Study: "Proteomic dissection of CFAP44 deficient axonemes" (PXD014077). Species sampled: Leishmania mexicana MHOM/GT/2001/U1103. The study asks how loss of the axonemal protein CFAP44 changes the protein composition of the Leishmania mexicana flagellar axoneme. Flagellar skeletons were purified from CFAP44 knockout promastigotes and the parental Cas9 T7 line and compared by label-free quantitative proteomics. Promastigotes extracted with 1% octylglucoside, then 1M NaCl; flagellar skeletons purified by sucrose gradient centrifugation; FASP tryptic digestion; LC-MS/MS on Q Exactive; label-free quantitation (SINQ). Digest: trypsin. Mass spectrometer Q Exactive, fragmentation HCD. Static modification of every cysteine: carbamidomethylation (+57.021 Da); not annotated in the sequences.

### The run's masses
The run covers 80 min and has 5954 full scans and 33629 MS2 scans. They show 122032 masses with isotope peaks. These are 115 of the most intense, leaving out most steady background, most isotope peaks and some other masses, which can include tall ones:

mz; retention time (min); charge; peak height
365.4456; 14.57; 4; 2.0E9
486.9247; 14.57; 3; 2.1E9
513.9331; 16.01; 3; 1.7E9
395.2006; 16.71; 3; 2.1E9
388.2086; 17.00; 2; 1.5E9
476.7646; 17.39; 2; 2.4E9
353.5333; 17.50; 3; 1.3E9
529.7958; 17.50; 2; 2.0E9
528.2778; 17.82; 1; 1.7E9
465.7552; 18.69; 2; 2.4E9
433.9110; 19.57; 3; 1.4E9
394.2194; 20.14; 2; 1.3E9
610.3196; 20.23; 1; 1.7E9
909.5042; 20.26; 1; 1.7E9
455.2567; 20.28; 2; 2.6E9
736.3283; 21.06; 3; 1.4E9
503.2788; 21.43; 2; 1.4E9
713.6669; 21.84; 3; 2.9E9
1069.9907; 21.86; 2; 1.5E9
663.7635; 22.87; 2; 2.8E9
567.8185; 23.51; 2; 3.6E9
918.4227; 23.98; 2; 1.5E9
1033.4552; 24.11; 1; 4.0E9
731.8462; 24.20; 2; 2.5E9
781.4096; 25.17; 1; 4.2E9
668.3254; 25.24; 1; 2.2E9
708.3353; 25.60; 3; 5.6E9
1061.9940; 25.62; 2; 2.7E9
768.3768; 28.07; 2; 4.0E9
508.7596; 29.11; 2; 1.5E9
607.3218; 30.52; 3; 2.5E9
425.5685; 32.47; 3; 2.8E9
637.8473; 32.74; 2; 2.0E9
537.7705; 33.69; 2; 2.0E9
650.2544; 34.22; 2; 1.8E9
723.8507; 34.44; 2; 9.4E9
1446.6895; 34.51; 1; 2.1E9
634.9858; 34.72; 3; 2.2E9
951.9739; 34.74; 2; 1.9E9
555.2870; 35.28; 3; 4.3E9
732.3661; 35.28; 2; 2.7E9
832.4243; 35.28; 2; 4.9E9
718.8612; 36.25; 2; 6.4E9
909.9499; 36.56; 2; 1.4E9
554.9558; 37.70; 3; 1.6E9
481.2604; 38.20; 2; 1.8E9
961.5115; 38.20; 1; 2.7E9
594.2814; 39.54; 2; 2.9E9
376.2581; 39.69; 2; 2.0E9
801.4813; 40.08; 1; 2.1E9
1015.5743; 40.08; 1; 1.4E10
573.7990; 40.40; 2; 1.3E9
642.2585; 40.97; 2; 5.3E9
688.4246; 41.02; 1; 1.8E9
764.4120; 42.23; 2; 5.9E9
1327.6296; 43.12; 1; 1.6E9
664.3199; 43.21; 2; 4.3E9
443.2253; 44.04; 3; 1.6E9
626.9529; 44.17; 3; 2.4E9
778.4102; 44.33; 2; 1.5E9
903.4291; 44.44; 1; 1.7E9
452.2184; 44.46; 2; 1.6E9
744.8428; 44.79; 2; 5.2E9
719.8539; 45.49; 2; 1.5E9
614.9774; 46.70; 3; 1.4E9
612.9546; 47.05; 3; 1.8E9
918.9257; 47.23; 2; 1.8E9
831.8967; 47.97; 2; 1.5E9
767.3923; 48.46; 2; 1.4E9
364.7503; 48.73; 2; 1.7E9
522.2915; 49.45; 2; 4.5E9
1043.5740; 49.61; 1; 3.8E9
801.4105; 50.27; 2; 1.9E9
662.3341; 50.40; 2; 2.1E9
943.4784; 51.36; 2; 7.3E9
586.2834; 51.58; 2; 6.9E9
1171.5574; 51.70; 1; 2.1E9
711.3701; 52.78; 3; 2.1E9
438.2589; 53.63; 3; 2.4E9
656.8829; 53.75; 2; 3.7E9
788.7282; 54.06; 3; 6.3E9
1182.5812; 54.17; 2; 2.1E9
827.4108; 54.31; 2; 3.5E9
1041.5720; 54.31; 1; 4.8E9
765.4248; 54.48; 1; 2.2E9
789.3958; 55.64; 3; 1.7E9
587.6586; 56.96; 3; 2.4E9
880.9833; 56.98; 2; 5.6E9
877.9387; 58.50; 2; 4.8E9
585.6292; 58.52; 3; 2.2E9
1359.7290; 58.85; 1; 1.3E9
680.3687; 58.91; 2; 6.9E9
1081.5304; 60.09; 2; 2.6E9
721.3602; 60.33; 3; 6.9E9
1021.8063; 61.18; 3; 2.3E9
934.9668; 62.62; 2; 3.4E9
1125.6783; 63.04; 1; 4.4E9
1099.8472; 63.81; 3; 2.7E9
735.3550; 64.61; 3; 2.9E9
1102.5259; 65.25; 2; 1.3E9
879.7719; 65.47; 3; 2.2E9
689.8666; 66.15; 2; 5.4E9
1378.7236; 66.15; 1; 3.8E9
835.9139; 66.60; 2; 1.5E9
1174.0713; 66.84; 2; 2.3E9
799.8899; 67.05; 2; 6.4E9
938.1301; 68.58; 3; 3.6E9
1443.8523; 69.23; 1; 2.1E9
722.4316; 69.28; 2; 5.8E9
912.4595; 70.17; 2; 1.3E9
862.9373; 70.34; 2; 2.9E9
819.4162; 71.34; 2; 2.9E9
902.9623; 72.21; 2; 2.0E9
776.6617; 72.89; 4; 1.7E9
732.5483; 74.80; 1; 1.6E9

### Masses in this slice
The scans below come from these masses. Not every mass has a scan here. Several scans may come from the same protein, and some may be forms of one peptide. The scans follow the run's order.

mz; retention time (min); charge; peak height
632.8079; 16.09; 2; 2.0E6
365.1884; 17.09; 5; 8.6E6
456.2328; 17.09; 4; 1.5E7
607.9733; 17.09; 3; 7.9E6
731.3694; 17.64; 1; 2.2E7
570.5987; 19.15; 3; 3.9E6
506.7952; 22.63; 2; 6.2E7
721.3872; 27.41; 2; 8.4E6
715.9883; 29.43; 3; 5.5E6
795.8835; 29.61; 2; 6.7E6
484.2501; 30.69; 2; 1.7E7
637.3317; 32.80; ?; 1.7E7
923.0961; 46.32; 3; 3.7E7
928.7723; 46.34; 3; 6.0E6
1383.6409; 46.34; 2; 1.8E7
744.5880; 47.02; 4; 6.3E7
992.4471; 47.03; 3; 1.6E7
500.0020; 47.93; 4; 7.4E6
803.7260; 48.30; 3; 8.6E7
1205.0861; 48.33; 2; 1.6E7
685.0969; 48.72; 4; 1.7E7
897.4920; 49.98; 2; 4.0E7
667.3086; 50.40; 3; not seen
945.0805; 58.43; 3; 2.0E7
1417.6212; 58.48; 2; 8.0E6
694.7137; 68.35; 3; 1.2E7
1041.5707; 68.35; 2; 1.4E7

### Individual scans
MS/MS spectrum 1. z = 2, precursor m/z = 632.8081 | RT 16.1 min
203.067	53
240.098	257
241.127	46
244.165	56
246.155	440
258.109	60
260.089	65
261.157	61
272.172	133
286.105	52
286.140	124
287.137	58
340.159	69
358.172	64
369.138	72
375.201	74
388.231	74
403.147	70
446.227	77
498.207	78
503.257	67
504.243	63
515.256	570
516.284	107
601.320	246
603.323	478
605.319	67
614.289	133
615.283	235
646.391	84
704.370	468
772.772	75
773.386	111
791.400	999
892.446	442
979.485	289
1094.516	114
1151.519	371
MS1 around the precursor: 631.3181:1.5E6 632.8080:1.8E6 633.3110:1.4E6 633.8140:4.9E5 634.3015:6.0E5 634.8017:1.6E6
Assignment: LGDSTSTSQAAAR
Reliability: high, 99%
From: Sister chromatid cohesion protein (LMXM_13_0400, E9AP64)
Fragment ions:
203.07 → int. DS
246.16 → y2
260.09 → int. GDS
286.14 → b3
287.14 → int. SQA
358.17 → int. SQAA
388.23 → y4
516.28 → y5
603.32 → y6
704.37 → y7
773.39 → y8-H2O
791.40 → y8
892.45 → y9
979.49 → y10
1094.52 → y11
1151.52 → y12

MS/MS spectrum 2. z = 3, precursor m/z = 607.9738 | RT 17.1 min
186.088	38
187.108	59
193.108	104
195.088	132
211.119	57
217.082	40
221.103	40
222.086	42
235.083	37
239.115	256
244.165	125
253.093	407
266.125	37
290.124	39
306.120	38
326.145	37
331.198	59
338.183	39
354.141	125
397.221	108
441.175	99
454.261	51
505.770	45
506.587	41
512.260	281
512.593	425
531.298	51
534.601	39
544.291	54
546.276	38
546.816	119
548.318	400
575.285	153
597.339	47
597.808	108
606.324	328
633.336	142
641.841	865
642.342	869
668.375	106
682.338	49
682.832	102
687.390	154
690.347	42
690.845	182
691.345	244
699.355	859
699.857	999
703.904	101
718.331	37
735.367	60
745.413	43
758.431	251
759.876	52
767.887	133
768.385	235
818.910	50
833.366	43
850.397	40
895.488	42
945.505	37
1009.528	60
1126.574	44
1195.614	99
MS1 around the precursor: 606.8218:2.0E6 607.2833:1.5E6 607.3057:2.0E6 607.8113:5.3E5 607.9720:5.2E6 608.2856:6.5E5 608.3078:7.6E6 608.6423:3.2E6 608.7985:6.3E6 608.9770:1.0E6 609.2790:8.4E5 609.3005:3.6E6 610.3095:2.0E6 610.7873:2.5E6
Assignment: VSTHDAGGANHARPLYR
Reliability: fairly high, 90%
From: Dynein intermediate-chain-like protein (LMXM_24_0280, E9AWL7)
Fragment ions:
186.09 → int. AGG
187.11 → b2
326.15 → int. STH
338.18 → y2
354.14 → int. THD
441.18 → int. STHD
512.26 → y14+++
512.59 → y14+++ isotope
531.30 → y4-NH3
548.32 → y4
597.81 → y11-NH3++
606.32 → y11++
633.34 → y12-NH3++
641.84 → y12++
642.34 → y12++ isotope
687.39 → y5-NH3
690.35 → y13-H2O++
690.85 → y13-NH3++
691.35 → y13-NH3++ isotope
699.36 → y13++
699.86 → y13++ isotope
758.43 → y6-NH3
767.89 → y14++
768.39 → y14++ isotope
895.49 → y7-NH3
1009.53 → y8-NH3

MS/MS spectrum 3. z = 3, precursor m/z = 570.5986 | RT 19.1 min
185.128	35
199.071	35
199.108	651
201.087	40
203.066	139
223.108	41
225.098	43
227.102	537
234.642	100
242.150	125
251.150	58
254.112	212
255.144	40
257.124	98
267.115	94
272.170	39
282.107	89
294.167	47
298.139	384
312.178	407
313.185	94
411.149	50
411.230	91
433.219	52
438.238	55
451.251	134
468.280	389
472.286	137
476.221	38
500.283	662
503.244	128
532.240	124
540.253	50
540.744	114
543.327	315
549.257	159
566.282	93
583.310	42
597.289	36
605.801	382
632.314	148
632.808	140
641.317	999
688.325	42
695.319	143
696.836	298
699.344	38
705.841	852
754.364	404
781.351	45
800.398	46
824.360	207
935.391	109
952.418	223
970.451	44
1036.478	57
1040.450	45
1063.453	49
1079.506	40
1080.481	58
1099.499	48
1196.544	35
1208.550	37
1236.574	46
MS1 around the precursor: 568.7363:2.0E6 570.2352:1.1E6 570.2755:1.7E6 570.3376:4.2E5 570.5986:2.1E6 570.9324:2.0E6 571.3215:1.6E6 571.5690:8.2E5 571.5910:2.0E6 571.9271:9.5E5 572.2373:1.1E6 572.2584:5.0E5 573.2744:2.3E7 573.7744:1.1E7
Assignment: DSPEALQQEEDRHR
Reliability: high, 99%
From: Dynein intermediate-chain-like protein (LMXM_24_0280, E9AWL7)
Fragment ions:
185.13 → int. AL
199.11 → int. PE-CO
201.09 → int. EA
203.07 → b2
227.10 → int. PE
234.64 → y3++
242.15 → int. LQ
257.12 → int. QQ
282.11 → b3-H2O
294.17 → y2-H2O
298.14 → int. PEA
312.18 → y2
313.19 → int. ALQ
411.15 → b4-H2O
451.25 → y3-NH3
468.28 → y3
476.22 → y7-H2O++
503.24 → y12+++
540.25 → y8-H2O++
540.74 → y8-NH3++
549.26 → y8++
566.28 → y4-NH3
583.31 → y4
597.29 → y9-NH3++
605.80 → y9++
632.31 → y10-H2O++
632.81 → y10-NH3++
641.32 → y10++
695.32 → y5-NH3
696.84 → y11-H2O++
705.84 → y11++
754.36 → y12++
824.36 → y6-NH3
952.42 → y7-NH3
1079.51 → y8-H2O
1080.48 → y8-NH3

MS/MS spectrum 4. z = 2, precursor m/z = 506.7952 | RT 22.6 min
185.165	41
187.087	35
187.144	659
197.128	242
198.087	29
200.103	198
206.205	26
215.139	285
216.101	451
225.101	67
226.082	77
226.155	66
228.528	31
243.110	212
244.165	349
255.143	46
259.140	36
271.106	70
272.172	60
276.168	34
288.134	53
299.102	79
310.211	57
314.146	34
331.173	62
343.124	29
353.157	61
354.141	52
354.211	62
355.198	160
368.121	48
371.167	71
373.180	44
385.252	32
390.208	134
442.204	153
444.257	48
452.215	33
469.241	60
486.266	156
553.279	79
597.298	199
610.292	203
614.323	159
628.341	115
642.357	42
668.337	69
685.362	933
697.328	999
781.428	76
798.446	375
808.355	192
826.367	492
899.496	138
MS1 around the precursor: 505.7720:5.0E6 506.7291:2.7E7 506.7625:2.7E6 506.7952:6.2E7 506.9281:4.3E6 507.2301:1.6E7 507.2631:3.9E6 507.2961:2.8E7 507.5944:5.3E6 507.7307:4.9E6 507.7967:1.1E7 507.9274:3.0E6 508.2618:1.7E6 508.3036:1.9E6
Assignment: LTIAQNQPK
Reliability: high, 99%
From: EF-hand domain-containing protein (LMXM_19_0340, E9ARY6)
Fragment ions:
187.14 → a2
197.13 → b2-H2O
200.10 → int. AQ
215.14 → b2
226.16 → y2-H2O
243.11 → int. QN
244.17 → y2
310.21 → b3-H2O
314.15 → int. AQN
354.21 → y3-H2O
355.20 → y3-NH3
371.17 → int. QNQ
442.20 → int. AQNQ
469.24 → y4-NH3
486.27 → y4
597.30 → y5-NH3
614.32 → y5
668.34 → y6-NH3
685.36 → y6
798.45 → y7
899.50 → y8

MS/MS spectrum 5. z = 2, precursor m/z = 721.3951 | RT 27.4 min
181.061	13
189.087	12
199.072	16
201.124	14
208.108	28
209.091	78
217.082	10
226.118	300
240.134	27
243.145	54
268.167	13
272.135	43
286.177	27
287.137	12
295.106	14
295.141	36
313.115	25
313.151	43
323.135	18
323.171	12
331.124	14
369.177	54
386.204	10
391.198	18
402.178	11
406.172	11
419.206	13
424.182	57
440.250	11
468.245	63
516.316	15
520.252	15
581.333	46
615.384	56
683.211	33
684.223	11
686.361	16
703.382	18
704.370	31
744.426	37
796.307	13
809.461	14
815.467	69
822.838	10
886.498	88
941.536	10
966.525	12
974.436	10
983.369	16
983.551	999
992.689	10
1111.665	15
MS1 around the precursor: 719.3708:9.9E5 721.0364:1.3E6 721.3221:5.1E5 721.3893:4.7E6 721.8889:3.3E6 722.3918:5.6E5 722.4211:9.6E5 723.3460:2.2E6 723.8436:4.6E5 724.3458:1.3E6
Assignment: ESNKPAAEVIVER
Reliability: fairly high, 90%
From: Dynein intermediate-chain-like protein (LMXM_24_0280, E9AWL7)
Fragment ions:
189.09 → a2
199.07 → b2-H2O
217.08 → b2
240.13 → int. PAA
243.15 → int. NK
287.14 → y2-NH3
313.12 → b3-H2O
331.12 → b3
369.18 → int. PAAE
386.20 → y3-NH3
468.25 → int. PAAEV
516.32 → y4
581.33 → int. PAAEVI
615.38 → y5
744.43 → y6
815.47 → y7
886.50 → y8
966.53 → y9-NH3
983.55 → y9
1111.67 → y10

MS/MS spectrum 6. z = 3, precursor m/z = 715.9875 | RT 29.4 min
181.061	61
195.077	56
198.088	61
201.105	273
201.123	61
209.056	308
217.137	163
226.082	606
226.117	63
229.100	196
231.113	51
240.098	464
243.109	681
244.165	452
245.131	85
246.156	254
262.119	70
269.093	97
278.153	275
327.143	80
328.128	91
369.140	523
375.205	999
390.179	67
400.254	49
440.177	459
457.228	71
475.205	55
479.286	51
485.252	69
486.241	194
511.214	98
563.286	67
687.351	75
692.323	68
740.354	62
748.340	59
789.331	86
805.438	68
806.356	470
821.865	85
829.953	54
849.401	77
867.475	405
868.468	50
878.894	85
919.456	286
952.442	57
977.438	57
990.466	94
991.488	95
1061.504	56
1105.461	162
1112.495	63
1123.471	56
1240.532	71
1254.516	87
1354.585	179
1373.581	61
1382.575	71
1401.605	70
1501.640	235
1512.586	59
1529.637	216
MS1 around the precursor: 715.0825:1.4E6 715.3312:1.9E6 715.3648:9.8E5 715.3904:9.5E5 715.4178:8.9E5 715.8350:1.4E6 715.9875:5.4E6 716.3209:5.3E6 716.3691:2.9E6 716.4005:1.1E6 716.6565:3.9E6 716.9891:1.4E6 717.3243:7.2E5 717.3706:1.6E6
Assignment: NQFNYSDRGSQTMNQPMK
Reliability: high, 99%
From: Dynein intermediate-chain-like protein (LMXM_24_0280, E9AWL7)
Fragment ions:
226.08 → b2-NH3
243.11 → b2
278.15 → y2
375.21 → y3
390.18 → b3
485.25 → y4-H2O
486.24 → y4-NH3
748.34 → y6
821.87 → y14++
849.40 → y7
878.89 → y15++
952.44 → y16++
977.44 → y8
1501.64 → a13
1529.64 → b13

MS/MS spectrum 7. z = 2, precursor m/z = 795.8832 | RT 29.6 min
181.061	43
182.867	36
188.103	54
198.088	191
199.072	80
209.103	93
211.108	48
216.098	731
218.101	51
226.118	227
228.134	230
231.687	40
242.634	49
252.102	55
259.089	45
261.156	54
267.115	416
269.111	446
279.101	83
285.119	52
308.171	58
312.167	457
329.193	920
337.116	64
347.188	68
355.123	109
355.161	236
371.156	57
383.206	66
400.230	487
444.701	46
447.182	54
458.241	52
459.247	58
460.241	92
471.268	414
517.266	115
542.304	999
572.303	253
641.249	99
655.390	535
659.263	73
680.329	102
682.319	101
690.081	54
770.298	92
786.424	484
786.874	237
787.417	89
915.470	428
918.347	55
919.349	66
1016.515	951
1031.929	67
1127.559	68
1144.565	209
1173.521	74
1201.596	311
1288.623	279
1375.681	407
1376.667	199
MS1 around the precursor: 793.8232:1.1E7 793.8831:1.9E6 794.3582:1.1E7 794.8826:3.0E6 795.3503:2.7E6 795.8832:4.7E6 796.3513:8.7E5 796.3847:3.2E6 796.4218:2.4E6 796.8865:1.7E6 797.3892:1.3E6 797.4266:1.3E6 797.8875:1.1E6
Assignment: QSSSGQTEMIAAAPGR
Reliability: high, 99%
From: Dynein intermediate-chain-like protein (LMXM_24_0280, E9AWL7)
Fragment ions:
188.10 → a2
198.09 → b2-H2O
199.07 → b2-NH3
216.10 → b2
226.12 → int. APG
285.12 → b3-H2O
312.17 → y3-NH3
329.19 → y3
383.21 → y4-NH3
400.23 → y4
447.18 → b5
458.24 → y9++
471.27 → y5
542.30 → y6
655.39 → y7
659.26 → b7-NH3
786.42 → y8
786.87 → prec-H2O++
915.47 → y9
918.35 → b9-H2O
919.35 → b9-NH3
1016.52 → y10
1127.56 → y11-NH3
1144.57 → y11
1173.52 → b12-H2O
1201.60 → y12
1288.62 → y13
1375.68 → y14

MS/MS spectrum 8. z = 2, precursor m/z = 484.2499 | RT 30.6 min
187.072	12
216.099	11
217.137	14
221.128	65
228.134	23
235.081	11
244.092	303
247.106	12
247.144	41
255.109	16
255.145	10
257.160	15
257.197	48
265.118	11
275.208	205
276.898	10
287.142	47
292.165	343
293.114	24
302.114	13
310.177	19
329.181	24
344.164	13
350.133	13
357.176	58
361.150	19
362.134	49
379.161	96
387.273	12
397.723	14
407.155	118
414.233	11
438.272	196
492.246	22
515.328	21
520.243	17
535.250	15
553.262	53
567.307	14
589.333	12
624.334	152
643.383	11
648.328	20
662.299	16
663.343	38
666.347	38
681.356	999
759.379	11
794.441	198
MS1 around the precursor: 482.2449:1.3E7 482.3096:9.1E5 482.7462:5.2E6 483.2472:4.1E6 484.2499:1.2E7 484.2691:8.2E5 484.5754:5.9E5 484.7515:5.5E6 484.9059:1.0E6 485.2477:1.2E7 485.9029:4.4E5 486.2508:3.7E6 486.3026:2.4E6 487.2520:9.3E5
Assignment: [Acetyl]-MIGGEYKK
Reliability: high, 99%
From: EF-hand domain-containing protein (LMXM_19_0340, E9ARY6)
Fragment ions:
187.07 → int. GE
228.13 → int. IGG
244.09 → int. GGE
257.20 → y2-H2O
265.12 → int. EY-CO
275.21 → y2
287.14 → b2
292.17 → int. YK
293.11 → int. EY
344.16 → b3
350.13 → int. GEY
357.18 → int. IGGE
397.72 → y7++
407.16 → int. GGEY
438.27 → y3
624.33 → y5
663.34 → y6-H2O
681.36 → y6
794.44 → y7

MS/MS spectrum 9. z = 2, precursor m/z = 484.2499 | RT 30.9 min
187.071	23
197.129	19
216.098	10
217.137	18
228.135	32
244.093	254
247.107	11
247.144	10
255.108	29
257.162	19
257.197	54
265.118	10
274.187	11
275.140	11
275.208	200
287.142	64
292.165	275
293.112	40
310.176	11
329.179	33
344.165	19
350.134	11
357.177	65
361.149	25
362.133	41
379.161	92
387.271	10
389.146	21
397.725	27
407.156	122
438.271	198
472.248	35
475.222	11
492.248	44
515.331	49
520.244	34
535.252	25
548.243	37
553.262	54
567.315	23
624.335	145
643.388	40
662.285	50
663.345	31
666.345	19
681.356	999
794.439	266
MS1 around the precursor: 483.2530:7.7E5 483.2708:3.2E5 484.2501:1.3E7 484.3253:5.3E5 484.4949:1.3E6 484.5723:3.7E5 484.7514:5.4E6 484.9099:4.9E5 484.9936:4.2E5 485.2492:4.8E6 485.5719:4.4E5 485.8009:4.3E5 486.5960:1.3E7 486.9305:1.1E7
The same precursor as scan 8 and at about the same time. Shared peaks include scan 8's b2, b3, y2, y3, y5, y6, y7 and y7++.
Assignment: [Acetyl]-MIGGEYKK
Reliability: high, 99%
From: EF-hand domain-containing protein (LMXM_19_0340, E9ARY6)
Fragment ions:
187.07 → int. GE
228.14 → int. IGG
244.09 → int. GGE
257.20 → y2-H2O
265.12 → int. EY-CO
275.21 → y2
287.14 → b2
292.17 → int. YK
293.11 → int. EY
344.17 → b3
350.13 → int. GEY
357.18 → int. IGGE
397.73 → y7++
407.16 → int. GGEY
438.27 → y3
567.32 → y4
624.34 → y5
663.35 → y6-H2O
681.36 → y6
794.44 → y7

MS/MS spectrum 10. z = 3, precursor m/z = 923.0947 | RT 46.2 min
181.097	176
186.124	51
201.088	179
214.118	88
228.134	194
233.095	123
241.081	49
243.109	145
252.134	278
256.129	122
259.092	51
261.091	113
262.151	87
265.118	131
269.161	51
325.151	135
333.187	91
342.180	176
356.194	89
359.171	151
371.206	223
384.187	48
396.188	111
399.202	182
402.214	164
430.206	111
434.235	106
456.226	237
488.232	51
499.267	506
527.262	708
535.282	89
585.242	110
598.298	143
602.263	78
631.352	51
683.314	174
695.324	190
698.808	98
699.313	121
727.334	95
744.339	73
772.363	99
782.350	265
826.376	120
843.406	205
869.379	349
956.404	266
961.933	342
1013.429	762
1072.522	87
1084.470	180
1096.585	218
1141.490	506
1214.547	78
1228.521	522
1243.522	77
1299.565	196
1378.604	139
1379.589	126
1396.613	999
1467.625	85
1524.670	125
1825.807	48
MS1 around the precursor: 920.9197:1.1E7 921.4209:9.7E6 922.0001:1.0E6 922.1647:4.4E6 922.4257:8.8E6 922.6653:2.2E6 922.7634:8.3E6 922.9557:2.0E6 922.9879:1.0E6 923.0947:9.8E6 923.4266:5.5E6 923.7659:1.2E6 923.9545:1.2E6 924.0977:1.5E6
Assignment: EMVQNVAAPPGFGAPASGAGSSSCTTASR with an M+2 precursor
Reliability: high, 99%
From: EF-hand domain-containing protein (LMXM_19_0340, E9ARY6)
Fragment ions:
186.12 → int. NV-CO
214.12 → int. NV
228.13 → int. VQ
233.10 → a2
243.11 → int. QN
252.13 → int. PPG
256.13 → int. PAS
261.09 → b2
262.15 → y2
333.19 → y3
356.19 → int. NVAA
359.17 → int. PGFG
384.19 → int. PASGA
399.20 → int. PPGF
430.21 → int. PGFGA
434.24 → y4
456.23 → int. PPGFG
527.26 → int. PPGFGA
535.28 → y5
585.24 → b5-NH3
602.26 → b5
683.31 → b6-H2O
695.32 → y6
698.81 → y15++
699.31 → y15++ isotope
772.36 → b7
782.35 → y7
826.38 → b8-NH3
843.41 → b8
869.38 → y8
956.40 → y9
961.93 → y21++
1013.43 → y10
1084.47 → y11
1141.49 → y12
1228.52 → y13
1299.57 → y14
1378.60 → y15-H2O
1379.59 → y15-NH3
1396.61 → y15
1524.67 → y17
1825.81 → y20

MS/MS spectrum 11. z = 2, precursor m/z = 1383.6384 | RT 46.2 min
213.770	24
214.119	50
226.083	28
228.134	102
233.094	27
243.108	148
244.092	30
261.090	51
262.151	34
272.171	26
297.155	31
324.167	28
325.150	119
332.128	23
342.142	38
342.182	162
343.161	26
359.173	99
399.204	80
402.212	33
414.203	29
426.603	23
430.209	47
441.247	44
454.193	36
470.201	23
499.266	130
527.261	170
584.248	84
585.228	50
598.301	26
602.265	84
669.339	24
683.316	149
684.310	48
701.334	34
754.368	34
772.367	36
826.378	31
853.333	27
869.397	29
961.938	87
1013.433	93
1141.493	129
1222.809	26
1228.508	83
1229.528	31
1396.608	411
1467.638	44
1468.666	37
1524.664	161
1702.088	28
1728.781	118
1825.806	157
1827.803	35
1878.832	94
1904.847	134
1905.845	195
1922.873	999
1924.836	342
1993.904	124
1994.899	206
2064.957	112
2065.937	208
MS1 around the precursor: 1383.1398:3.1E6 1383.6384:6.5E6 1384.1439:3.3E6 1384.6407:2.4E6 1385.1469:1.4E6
Assignment: EMVQNVAAPPGFGAPASGAGSSSCTTASR with an M+1 precursor
Reliability: high, 99%
From: EF-hand domain-containing protein (LMXM_19_0340, E9ARY6)
Fragment ions:
214.12 → int. NV
228.13 → int. VQ
233.09 → a2
243.11 → int. QN
261.09 → b2
262.15 → y2
297.16 → int. GAPA
342.14 → b3-H2O
359.17 → int. MVQ
399.20 → int. PPGF
430.21 → int. PGFGA
441.25 → int. VQNV
470.20 → b4-H2O
527.26 → int. PPGFGA
584.25 → b5-H2O
585.23 → b5-NH3
602.27 → b5
683.32 → b6-H2O
684.31 → b6-NH3
701.33 → b6
754.37 → b7-H2O
772.37 → b7
826.38 → b8-NH3
961.94 → y21++
1013.43 → y10
1141.49 → y12
1228.51 → y13
1396.61 → y15
1467.64 → y16
1524.66 → y17
1728.78 → y19
1825.81 → y20
1904.85 → y21-H2O
1905.85 → y21-NH3
1922.87 → y21
1993.90 → y22
1994.90 → y22 isotope
2064.96 → y23

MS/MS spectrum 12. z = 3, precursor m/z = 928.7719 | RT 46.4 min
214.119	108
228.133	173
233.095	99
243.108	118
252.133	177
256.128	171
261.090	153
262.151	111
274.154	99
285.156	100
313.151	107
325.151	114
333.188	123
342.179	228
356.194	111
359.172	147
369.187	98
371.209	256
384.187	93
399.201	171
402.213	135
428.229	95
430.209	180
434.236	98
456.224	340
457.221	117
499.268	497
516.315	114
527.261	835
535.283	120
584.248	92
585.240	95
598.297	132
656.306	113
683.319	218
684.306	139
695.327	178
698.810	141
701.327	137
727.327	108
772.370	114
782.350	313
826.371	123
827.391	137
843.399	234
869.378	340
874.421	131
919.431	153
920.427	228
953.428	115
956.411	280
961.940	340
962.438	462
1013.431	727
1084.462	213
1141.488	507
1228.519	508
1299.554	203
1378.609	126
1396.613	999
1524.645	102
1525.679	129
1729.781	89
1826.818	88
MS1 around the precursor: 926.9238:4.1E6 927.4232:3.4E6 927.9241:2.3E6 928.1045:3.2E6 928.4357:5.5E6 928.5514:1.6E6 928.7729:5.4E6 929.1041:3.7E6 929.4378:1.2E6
Assignment: EMVQNVAAPP[Oxidation]GFGAPASGAGSSSCTTASR with an M+3 precursor
Reliability: fairly high, 85%
Not ruled out: EMVQNVAAP[Oxidation]PGFGAPASGAGSSSCTTASR with an M+3 precursor [very low, 5%]
The doubt is over which residue is modified.
From: EF-hand domain-containing protein (LMXM_19_0340, E9ARY6)
Fragment ions (top candidate):
214.12 → int. NV
228.13 → int. VQ
233.10 → a2
243.11 → int. QN
256.13 → int. PAS
261.09 → b2
262.15 → y2
285.16 → int. NVA
313.15 → int. PASG
333.19 → y3
342.18 → int. VQN
356.19 → int. NVAA
359.17 → int. MVQ
384.19 → int. PASGA
434.24 → y4
535.28 → y5
584.25 → b5-H2O
585.24 → b5-NH3
683.32 → b6-H2O
684.31 → b6-NH3
698.81 → y15++
701.33 → b6
772.37 → b7
782.35 → y7
826.37 → b8-NH3
843.40 → b8
869.38 → y8
956.41 → y9
1013.43 → y10
1084.46 → y11
1141.49 → y12
1228.52 → y13
1299.55 → y14
1378.61 → y15-H2O
1396.61 → y15

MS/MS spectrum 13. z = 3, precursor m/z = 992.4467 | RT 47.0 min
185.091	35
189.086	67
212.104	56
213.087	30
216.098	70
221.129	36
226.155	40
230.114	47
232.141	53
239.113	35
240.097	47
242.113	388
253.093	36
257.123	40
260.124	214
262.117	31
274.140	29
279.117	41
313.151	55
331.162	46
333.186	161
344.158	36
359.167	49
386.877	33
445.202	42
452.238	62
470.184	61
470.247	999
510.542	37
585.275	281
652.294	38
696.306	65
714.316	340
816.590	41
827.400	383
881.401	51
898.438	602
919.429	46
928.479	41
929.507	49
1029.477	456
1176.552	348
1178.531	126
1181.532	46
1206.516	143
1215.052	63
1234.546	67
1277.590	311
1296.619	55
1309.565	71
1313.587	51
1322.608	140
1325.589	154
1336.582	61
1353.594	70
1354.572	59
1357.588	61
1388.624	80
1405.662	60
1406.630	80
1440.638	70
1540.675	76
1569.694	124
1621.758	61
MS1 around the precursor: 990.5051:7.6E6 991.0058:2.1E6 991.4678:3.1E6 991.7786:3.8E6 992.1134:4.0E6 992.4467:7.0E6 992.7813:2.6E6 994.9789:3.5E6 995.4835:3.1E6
Assignment: TSAANTCDRTQFSQQTFMAIEDHTGR with an M+2 precursor
Reliability: fairly high, 95%
From: EF-hand domain-containing protein (LMXM_19_0340, E9ARY6)
Fragment ions:
189.09 → b2
212.10 → int. TQ-H2O
216.10 → int. NT
230.11 → int. TQ
232.14 → y2
239.11 → int. HT
242.11 → b3-H2O
253.09 → int. DH
257.12 → int. QQ
260.12 → b3
279.12 → int. FM
313.15 → b4-H2O
331.16 → b4
333.19 → y3
344.16 → int. SQQ
445.20 → b5
452.24 → y4-H2O
470.25 → y4
585.28 → y5
696.31 → y6-H2O
714.32 → y6
827.40 → y7
881.40 → y8-NH3
898.44 → y8
1029.48 → y9
1176.55 → y10
1206.52 → b11
1277.59 → y11
1313.59 → y22-NH3++
1325.59 → a12
1353.59 → b12
1357.59 → y23++
1388.62 → y12-NH3
1405.66 → y12

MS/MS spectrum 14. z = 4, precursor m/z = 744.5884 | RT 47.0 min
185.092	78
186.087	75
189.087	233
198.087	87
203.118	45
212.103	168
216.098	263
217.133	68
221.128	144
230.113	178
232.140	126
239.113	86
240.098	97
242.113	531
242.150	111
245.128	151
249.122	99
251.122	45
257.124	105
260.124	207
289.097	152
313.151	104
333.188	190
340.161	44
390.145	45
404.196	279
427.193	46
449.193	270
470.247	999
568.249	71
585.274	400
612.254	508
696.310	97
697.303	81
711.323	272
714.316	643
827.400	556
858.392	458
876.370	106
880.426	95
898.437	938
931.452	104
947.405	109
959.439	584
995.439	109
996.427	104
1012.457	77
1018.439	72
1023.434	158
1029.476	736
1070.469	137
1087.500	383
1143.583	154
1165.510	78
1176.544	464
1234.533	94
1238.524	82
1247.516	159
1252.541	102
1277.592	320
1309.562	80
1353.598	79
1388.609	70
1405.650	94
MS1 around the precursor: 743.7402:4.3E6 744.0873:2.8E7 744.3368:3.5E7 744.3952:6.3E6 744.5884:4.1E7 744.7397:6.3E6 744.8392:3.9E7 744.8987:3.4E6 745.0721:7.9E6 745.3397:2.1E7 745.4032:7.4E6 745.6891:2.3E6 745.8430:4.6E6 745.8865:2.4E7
Assignment: TSAANTCDRTQFSQQTFMAIEDHTGR with an M+2 precursor
Reliability: high, 98%
From: EF-hand domain-containing protein (LMXM_19_0340, E9ARY6)
Fragment ions:
186.09 → int. AN
189.09 → b2
198.09 → int. NT-H2O
212.10 → int. TQ-H2O
216.10 → int. NT
221.13 → int. TF-CO
230.11 → int. TQ
232.14 → y2
239.11 → int. HT
242.11 → b3-H2O
249.12 → int. TF
257.12 → int. QQ
260.12 → b3
313.15 → b4-H2O
333.19 → y3
427.19 → b5-H2O
470.25 → y4
568.25 → y5-NH3
585.27 → y5
696.31 → y6-H2O
714.32 → y6
827.40 → y7
880.43 → y8-H2O
898.44 → y8
1012.46 → y9-NH3
1029.48 → y9
1176.54 → y10
1252.54 → b22++
1277.59 → y11
1405.65 → y12

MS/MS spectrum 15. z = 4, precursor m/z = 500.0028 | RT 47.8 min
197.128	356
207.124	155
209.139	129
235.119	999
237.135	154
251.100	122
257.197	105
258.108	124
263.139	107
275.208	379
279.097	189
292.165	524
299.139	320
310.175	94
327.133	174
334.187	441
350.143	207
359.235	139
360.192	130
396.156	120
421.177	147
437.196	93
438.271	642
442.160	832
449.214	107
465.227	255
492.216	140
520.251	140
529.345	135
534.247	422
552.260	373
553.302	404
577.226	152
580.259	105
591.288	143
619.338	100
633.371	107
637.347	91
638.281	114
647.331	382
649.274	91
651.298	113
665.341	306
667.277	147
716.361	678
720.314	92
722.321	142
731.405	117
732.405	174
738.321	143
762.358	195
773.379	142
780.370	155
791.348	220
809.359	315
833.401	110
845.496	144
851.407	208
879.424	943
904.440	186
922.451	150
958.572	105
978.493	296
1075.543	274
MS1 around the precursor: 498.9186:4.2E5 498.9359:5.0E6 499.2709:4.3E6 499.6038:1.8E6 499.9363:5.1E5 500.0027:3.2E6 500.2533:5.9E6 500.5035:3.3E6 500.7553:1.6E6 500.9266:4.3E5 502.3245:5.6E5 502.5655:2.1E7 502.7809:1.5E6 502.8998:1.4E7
Assignment: AADPHVMSLPVYYDYKK
Reliability: high, 99%
From: Dynein intermediate-chain-like protein (LMXM_24_0280, E9AWL7)
Fragment ions:
257.20 → y2-H2O
258.11 → b3
275.21 → y2
334.19 → int. PHV
350.14 → int. DPH
360.19 → int. PVY
438.27 → y3
442.16 → int. YYD
449.21 → int. DPHV
465.23 → int. PHVM
492.22 → b5
552.26 → int. PHVMS
553.30 → y4
591.29 → b6
638.28 → int. PVYYD
665.34 → int. PHVMSL
716.36 → y5
722.32 → b7
780.37 → b14++
791.35 → b8-H2O
809.36 → b8
879.42 → y6
904.44 → b9-H2O
922.45 → b9
978.49 → y7
1075.54 → y8

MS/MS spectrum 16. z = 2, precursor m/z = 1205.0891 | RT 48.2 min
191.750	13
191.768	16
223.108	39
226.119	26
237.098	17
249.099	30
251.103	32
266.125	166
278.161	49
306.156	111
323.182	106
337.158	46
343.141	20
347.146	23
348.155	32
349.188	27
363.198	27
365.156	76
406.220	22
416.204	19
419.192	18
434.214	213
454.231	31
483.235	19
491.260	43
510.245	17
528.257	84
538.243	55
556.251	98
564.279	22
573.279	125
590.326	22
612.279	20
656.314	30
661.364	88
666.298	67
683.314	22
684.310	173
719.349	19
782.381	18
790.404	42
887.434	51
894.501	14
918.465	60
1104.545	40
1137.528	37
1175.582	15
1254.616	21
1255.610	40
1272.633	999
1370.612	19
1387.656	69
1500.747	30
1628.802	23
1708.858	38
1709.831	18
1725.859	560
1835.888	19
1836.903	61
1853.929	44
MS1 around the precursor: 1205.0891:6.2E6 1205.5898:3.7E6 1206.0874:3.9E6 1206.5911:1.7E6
Assignment: SYPAHQPQLDPAWQEAVQSTR
Reliability: high, 99%
From: EF-hand domain-containing protein (LMXM_19_0340, E9ARY6)
Fragment ions:
223.11 → a2
226.12 → int. QP
251.10 → b2
266.13 → int. HQ
306.16 → int. PAH
348.16 → b3
363.20 → y3
419.19 → b4
434.21 → int. PAHQ
454.23 → int. PQLD
483.24 → int. PAWQ
491.26 → y4
528.26 → a5
538.24 → b5-H2O
556.25 → b5
590.33 → y5
612.28 → int. PAWQE
656.31 → a6
661.36 → y6
666.30 → b6-H2O
683.31 → int. PAWQEA
684.31 → b6
790.40 → y7
918.47 → y8
1104.55 → y9
1137.53 → b10
1175.58 → y10
1254.62 → y11-H2O
1255.61 → y11-NH3
1272.63 → y11
1387.66 → y12
1500.75 → y13
1628.80 → y14
1725.86 → y15
1836.90 → y16-NH3
1853.93 → y16

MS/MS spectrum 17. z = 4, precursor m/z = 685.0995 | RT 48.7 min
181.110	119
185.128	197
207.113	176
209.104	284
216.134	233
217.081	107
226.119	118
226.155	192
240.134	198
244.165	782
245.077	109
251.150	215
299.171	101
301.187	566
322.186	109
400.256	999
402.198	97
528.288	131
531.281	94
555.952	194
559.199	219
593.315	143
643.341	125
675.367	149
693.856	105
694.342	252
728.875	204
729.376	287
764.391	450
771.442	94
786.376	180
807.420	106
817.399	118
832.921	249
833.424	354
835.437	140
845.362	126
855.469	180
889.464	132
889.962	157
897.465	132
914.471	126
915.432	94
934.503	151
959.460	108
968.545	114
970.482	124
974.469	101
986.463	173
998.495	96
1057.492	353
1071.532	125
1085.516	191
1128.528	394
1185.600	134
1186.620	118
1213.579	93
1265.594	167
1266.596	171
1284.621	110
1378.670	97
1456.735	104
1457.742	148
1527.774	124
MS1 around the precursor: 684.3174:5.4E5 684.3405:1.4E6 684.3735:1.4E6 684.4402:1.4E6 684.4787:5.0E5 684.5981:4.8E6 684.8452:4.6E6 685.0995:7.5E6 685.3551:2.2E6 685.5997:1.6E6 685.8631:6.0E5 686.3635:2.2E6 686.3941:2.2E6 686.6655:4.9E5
Assignment: ASKDEENALLHAAAEASIRDGADVGPK with an M+2 precursor
Reliability: fairly high, 90%
From: Dynein intermediate-chain-like protein (LMXM_24_0280, E9AWL7)
Fragment ions:
226.16 → y2-H2O
244.17 → y2
299.17 → int. NAL
301.19 → y3
322.19 → int. LHA
400.26 → y4
402.20 → b4
593.32 → y12++
643.34 → y7
728.88 → y15++
729.38 → y15++ isotope
764.39 → y16++
832.92 → y17++
833.42 → y17++ isotope
845.36 → b8
889.46 → y18++
889.96 → y18++ isotope
914.47 → y9
1071.53 → b10
1456.74 → y15
1457.74 → y15 isotope
1527.77 → y16

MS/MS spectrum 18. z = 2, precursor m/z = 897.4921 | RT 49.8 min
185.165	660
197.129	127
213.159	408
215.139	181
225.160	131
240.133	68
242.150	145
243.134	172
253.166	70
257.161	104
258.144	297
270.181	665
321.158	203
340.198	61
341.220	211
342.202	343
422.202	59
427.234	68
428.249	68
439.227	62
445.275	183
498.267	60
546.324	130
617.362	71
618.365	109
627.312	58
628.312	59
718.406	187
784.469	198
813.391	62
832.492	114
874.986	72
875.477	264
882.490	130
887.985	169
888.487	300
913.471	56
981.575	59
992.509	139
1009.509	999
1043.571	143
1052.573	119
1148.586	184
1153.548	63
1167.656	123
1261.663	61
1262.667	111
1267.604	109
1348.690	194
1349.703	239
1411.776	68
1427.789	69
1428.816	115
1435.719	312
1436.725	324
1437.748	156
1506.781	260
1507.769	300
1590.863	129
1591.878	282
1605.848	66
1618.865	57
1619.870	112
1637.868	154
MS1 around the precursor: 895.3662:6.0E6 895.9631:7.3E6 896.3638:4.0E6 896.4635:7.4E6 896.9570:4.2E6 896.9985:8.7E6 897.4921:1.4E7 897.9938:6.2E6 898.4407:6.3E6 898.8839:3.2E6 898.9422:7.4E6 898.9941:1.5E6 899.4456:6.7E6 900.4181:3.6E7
Assignment: AVVASSLRPVWSTTYR with an M+1 precursor
Reliability: high, 99%
From: EF-hand domain-containing protein (LMXM_19_0340, E9ARY6)
Fragment ions:
240.13 → int. VAS-H2O
258.14 → int. VAS
270.18 → b3
321.16 → y2-NH3
341.22 → b4
422.20 → y3-NH3
428.25 → b5
439.23 → y3
627.31 → y5
628.31 → y5 isotope
784.47 → b8
813.39 → y6
887.99 → prec-H2O++
888.49 → prec-NH3++
1009.51 → y8
1148.59 → y9-NH3
1261.66 → y10-NH3
1262.67 → y10-NH3 isotope
1348.69 → y11-NH3
1349.70 → y11-NH3 isotope
1506.78 → y13-NH3
1590.86 → a15
1591.88 → a15 isotope
1605.85 → y14-NH3
1618.87 → b15
1619.87 → b15 isotope

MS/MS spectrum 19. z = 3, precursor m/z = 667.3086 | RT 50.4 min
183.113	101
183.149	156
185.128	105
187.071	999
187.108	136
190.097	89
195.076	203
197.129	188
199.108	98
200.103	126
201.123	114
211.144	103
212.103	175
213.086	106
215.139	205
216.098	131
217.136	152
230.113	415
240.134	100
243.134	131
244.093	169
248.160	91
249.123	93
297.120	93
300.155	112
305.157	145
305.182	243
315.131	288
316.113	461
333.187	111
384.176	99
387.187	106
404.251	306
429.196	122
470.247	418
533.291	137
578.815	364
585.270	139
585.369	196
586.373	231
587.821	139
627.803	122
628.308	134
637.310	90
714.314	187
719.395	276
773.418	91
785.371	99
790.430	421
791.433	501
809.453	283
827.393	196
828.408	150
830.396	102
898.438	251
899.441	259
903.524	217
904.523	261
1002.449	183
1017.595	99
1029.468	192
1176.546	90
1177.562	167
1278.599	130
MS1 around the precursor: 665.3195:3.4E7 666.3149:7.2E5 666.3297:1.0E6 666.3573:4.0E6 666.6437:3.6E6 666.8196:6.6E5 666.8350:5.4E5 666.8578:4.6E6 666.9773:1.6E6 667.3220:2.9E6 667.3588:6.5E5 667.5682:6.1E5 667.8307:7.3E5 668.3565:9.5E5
Assignment: TQFSQQ[Deamidated]TFMAIEDHTGR with an M+2 precursor
Reliability: low, 40%
Not ruled out: TQFSQ[Deamidated]QTFMAIEDHTGR with an M+2 precursor [low, 40%]; TQFSQQTFMAIEDHTGR with an M+3 precursor [very low, 5%]
Deamidation and a 13C precursor both add about 1 Da.
From: EF-hand domain-containing protein (LMXM_19_0340, E9ARY6)
Fragment ions (top candidate):
212.10 → b2-H2O
213.09 → b2-NH3
230.11 → b2
333.19 → y3
470.25 → y4
585.27 → y5
714.31 → y6
827.39 → y7
898.44 → y8
899.44 → y8 isotope
1029.47 → y9
1176.55 → y10

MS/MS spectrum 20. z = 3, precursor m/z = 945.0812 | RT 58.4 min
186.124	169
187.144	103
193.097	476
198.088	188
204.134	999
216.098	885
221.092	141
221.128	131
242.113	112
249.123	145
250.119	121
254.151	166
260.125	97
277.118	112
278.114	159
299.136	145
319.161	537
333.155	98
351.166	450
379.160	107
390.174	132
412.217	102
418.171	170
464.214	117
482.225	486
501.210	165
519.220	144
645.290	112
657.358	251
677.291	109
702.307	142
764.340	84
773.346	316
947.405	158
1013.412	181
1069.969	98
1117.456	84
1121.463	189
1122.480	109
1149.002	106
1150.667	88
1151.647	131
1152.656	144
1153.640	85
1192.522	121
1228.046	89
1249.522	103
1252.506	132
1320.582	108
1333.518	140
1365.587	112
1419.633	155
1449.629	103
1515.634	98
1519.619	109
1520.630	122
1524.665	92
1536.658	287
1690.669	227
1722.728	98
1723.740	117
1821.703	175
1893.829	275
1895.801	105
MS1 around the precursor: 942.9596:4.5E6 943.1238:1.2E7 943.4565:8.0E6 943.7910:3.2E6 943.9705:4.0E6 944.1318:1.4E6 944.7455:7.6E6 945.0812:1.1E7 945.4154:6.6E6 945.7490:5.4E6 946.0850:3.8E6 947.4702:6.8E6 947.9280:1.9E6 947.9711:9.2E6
Assignment: TGGYGTGTLMGNWSEERFDAGYYDGK with an M+1 precursor
Reliability: fairly high, 90%
Not ruled out: TGGYGTGTLMGN[Deamidated]WSEERFDAGYYDGK [very low, 10%]
Deamidation and a 13C precursor both add about 1 Da.
From: EF-hand domain-containing protein (LMXM_19_0340, E9ARY6)
Fragment ions (top candidate):
186.12 → y2-H2O
193.10 → int. GY-CO
198.09 → b3-H2O
204.13 → y2
216.10 → b3
221.09 → int. GY
242.11 → int. TGT-H2O
260.13 → int. TGT
278.11 → int. GGY
319.16 → y3
351.17 → a4
379.16 → b4
418.17 → b5-H2O
464.21 → y4-H2O
482.23 → y4
519.22 → b6-H2O
645.29 → y5
677.29 → b8-H2O
702.31 → y6
773.35 → y7
947.41 → y16++
1320.58 → y11
1365.59 → b14-H2O
1449.63 → y12
1519.62 → y13-NH3
1520.63 → y13-NH3 isotope
1536.66 → y13
1722.73 → y14
1723.74 → y14 isotope

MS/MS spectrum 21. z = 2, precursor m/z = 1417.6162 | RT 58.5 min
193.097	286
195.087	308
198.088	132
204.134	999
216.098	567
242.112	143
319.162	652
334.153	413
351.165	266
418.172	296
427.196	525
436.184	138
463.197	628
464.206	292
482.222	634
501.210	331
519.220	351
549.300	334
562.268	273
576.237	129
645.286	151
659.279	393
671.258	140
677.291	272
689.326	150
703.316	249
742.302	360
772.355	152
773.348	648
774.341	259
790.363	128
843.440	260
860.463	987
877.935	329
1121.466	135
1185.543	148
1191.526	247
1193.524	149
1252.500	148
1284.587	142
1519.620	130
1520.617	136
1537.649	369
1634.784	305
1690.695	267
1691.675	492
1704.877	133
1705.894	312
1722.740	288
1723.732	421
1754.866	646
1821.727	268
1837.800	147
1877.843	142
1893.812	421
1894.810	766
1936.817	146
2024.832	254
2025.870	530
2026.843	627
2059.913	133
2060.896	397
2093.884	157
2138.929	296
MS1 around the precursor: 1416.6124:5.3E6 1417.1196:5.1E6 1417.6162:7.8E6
Assignment: TGGYGTGTLMGNWSEERFDAGYYDGK with an M+2 precursor
Reliability: fairly high, 90%
From: EF-hand domain-containing protein (LMXM_19_0340, E9ARY6)
Fragment ions:
198.09 → b3-H2O
204.13 → y2
216.10 → b3
319.16 → y3
418.17 → b5-H2O
436.18 → b5
464.21 → y4-H2O
482.22 → y4
519.22 → b6-H2O
576.24 → b7-H2O
645.29 → y5
677.29 → b8-H2O
773.35 → y7
790.36 → b9-H2O
1191.53 → y10
1519.62 → y13-NH3
1520.62 → y13-NH3 isotope
1722.74 → y14
1723.73 → y14 isotope
1893.81 → y16
1894.81 → y16 isotope
2024.83 → y17
2059.91 → b19

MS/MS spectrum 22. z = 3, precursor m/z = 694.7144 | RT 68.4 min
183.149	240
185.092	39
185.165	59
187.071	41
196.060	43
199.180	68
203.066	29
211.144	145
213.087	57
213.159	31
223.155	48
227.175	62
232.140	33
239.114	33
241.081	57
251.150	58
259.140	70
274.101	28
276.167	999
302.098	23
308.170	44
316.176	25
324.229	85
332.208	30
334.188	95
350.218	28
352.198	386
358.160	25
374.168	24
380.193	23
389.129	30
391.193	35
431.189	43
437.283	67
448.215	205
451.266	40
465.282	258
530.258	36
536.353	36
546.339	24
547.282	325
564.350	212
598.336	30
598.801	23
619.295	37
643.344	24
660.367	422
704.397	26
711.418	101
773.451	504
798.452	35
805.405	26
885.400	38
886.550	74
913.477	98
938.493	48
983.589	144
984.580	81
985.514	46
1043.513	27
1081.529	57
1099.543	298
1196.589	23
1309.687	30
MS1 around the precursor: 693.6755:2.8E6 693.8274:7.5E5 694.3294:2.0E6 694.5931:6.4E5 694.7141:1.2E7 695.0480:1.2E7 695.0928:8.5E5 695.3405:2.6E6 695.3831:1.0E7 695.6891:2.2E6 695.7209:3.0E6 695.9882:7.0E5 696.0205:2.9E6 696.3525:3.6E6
Assignment: LTHIVFSDADPILLVGDTR
Reliability: high, 99%
From: Dynein intermediate-chain-like protein (LMXM_24_0280, E9AWL7)
Fragment ions:
183.15 → int. PI-CO
185.09 → int. DP-CO
185.17 → int. IV-CO
187.07 → int. DA
199.18 → int. IL-CO
203.07 → int. SD
211.14 → int. PI
213.09 → int. DP
213.16 → int. IV
223.16 → int. HI-CO
227.18 → int. IL
239.11 → int. TH
251.15 → int. HI
259.14 → y2-NH3
274.10 → int. SDA
276.17 → y2
302.10 → int. DAD
324.23 → int. PIL
334.19 → b3-H2O
350.22 → int. HIV
352.20 → b3
374.17 → y3-NH3
389.13 → int. SDAD
391.19 → y3
431.19 → y4-NH3
448.22 → y4
451.27 → int. THIV
465.28 → b4
530.26 → y5-NH3
536.35 → a5
546.34 → b5-H2O
547.28 → y5
564.35 → b5
598.80 → b11++
643.34 → y6-NH3
660.37 → y6
711.42 → b6
773.45 → y7
798.45 → b7
913.48 → b8
983.59 → y9
1081.53 → b10-H2O
1099.54 → b10
1196.59 → b11
1309.69 → b12

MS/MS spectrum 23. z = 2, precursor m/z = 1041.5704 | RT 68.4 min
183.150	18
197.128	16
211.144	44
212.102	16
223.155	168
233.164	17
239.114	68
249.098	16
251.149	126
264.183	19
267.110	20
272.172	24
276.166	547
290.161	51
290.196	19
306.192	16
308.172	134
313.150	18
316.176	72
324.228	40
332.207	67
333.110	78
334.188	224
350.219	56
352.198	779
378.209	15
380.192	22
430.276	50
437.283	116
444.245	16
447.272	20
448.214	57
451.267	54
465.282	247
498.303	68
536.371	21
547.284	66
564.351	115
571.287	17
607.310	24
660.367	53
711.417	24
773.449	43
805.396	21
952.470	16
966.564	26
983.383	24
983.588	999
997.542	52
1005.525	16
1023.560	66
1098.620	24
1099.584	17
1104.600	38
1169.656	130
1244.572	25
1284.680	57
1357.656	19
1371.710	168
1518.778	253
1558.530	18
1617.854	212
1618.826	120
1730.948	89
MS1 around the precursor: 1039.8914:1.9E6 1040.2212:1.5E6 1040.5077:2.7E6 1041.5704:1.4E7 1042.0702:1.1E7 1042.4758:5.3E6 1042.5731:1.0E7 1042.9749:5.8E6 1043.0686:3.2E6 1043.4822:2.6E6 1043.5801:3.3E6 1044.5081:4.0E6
The same neutral mass as scan 22, at another charge and at about the same time. Shared peaks include scan 22's b5, b6, y2, y4, y5, y6, y7 and y9.
Assignment: LTHIVFSDADPILLVGDTR
Reliability: high, 99%
From: Dynein intermediate-chain-like protein (LMXM_24_0280, E9AWL7)
Fragment ions:
183.15 → int. PI-CO
197.13 → b2-H2O
211.14 → int. PI
223.16 → int. HI-CO
239.11 → int. TH
251.15 → int. HI
276.17 → y2
324.23 → int. PIL
334.19 → b3-H2O
350.22 → int. HIV
352.20 → b3
437.28 → a4
447.27 → b4-H2O
448.21 → y4
451.27 → int. THIV
465.28 → b4
547.28 → y5
564.35 → b5
660.37 → y6
711.42 → b6
773.45 → y7
966.56 → y9-NH3
983.59 → y9
1098.62 → y10
1169.66 → y11
1284.68 → y12
1371.71 → y13
1518.78 → y14
1617.85 → y15
Further peaks fit a co-eluting peptide: DAEPENALEYFSVANCVR [z=2] - y7 805.40, y8 952.47, y10 1244.57, y11 1357.66

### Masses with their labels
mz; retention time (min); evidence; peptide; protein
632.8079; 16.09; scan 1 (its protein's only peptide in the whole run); LGDSTSTSQAAAR; Sister chromatid cohesion protein (E9AP64) (rests on one peptide)
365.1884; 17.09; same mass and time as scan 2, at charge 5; VSTHDAGGANHARPLYR; Dynein intermediate-chain-like protein (E9AWL7)
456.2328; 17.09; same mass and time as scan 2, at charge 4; VSTHDAGGANHARPLYR; Dynein intermediate-chain-like protein (E9AWL7)
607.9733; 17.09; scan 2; VSTHDAGGANHARPLYR; Dynein intermediate-chain-like protein (E9AWL7)
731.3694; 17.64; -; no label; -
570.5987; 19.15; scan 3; DSPEALQQEEDRHR; Dynein intermediate-chain-like protein (E9AWL7)
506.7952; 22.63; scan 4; LTIAQNQPK; EF-hand domain-containing protein (E9ARY6)
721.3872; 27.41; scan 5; ESNKPAAEVIVER; Dynein intermediate-chain-like protein (E9AWL7)
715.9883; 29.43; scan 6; NQFNYSDRGSQTMNQPMK; Dynein intermediate-chain-like protein (E9AWL7)
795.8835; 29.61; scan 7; QSSSGQTEMIAAAPGR; Dynein intermediate-chain-like protein (E9AWL7)
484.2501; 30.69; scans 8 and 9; [Acetyl]-MIGGEYKK; EF-hand domain-containing protein (E9ARY6)
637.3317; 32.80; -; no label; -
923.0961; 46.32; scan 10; EMVQNVAAPPGFGAPASGAGSSSCTTASR with an M+2 precursor; EF-hand domain-containing protein (E9ARY6)
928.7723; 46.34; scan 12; EMVQNVAAPP[Oxidation]GFGAPASGAGSSSCTTASR with an M+3 precursor (site uncertain); EF-hand domain-containing protein (E9ARY6)
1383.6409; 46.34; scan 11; EMVQNVAAPPGFGAPASGAGSSSCTTASR with an M+1 precursor; EF-hand domain-containing protein (E9ARY6)
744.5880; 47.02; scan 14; TSAANTCDRTQFSQQTFMAIEDHTGR with an M+2 precursor; EF-hand domain-containing protein (E9ARY6)
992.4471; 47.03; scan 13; TSAANTCDRTQFSQQTFMAIEDHTGR with an M+2 precursor; EF-hand domain-containing protein (E9ARY6)
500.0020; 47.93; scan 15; AADPHVMSLPVYYDYKK; Dynein intermediate-chain-like protein (E9AWL7)
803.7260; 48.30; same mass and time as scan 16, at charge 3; SYPAHQPQLDPAWQEAVQSTR; EF-hand domain-containing protein (E9ARY6)
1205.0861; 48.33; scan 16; SYPAHQPQLDPAWQEAVQSTR; EF-hand domain-containing protein (E9ARY6)
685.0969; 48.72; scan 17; ASKDEENALLHAAAEASIRDGADVGPK with an M+2 precursor; Dynein intermediate-chain-like protein (E9AWL7)
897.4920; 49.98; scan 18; AVVASSLRPVWSTTYR with an M+1 precursor; EF-hand domain-containing protein (E9ARY6)
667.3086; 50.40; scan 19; TQFSQQ[Deamidated]TFMAIEDHTGR with an M+2 precursor (uncertain); EF-hand domain-containing protein (E9ARY6)
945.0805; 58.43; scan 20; TGGYGTGTLMGNWSEERFDAGYYDGK with an M+1 precursor; EF-hand domain-containing protein (E9ARY6)
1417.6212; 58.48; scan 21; TGGYGTGTLMGNWSEERFDAGYYDGK with an M+2 precursor; EF-hand domain-containing protein (E9ARY6)
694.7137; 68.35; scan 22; LTHIVFSDADPILLVGDTR; Dynein intermediate-chain-like protein (E9AWL7)
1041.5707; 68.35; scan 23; LTHIVFSDADPILLVGDTR; Dynein intermediate-chain-like protein (E9AWL7)

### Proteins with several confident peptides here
- Scans 2, 3, 5, 6, 7, 15, 17, 22 and 23: 8 peptides of Dynein intermediate-chain-like protein (LMXM_24_0280, E9AWL7). These scans cover residues 29-57, 61-77, 105-118, 147-164, 214-240, 396-412 and 615-633 of its 686 residues.
- Scans 4, 8, 9, 10, 11, 12, 13, 14, 16, 18, 19, 20 and 21: 8 peptides of EF-hand domain-containing protein (LMXM_19_0340, E9ARY6). These scans cover residues 1-8, 15-23 and 35-152 of its 458 residues.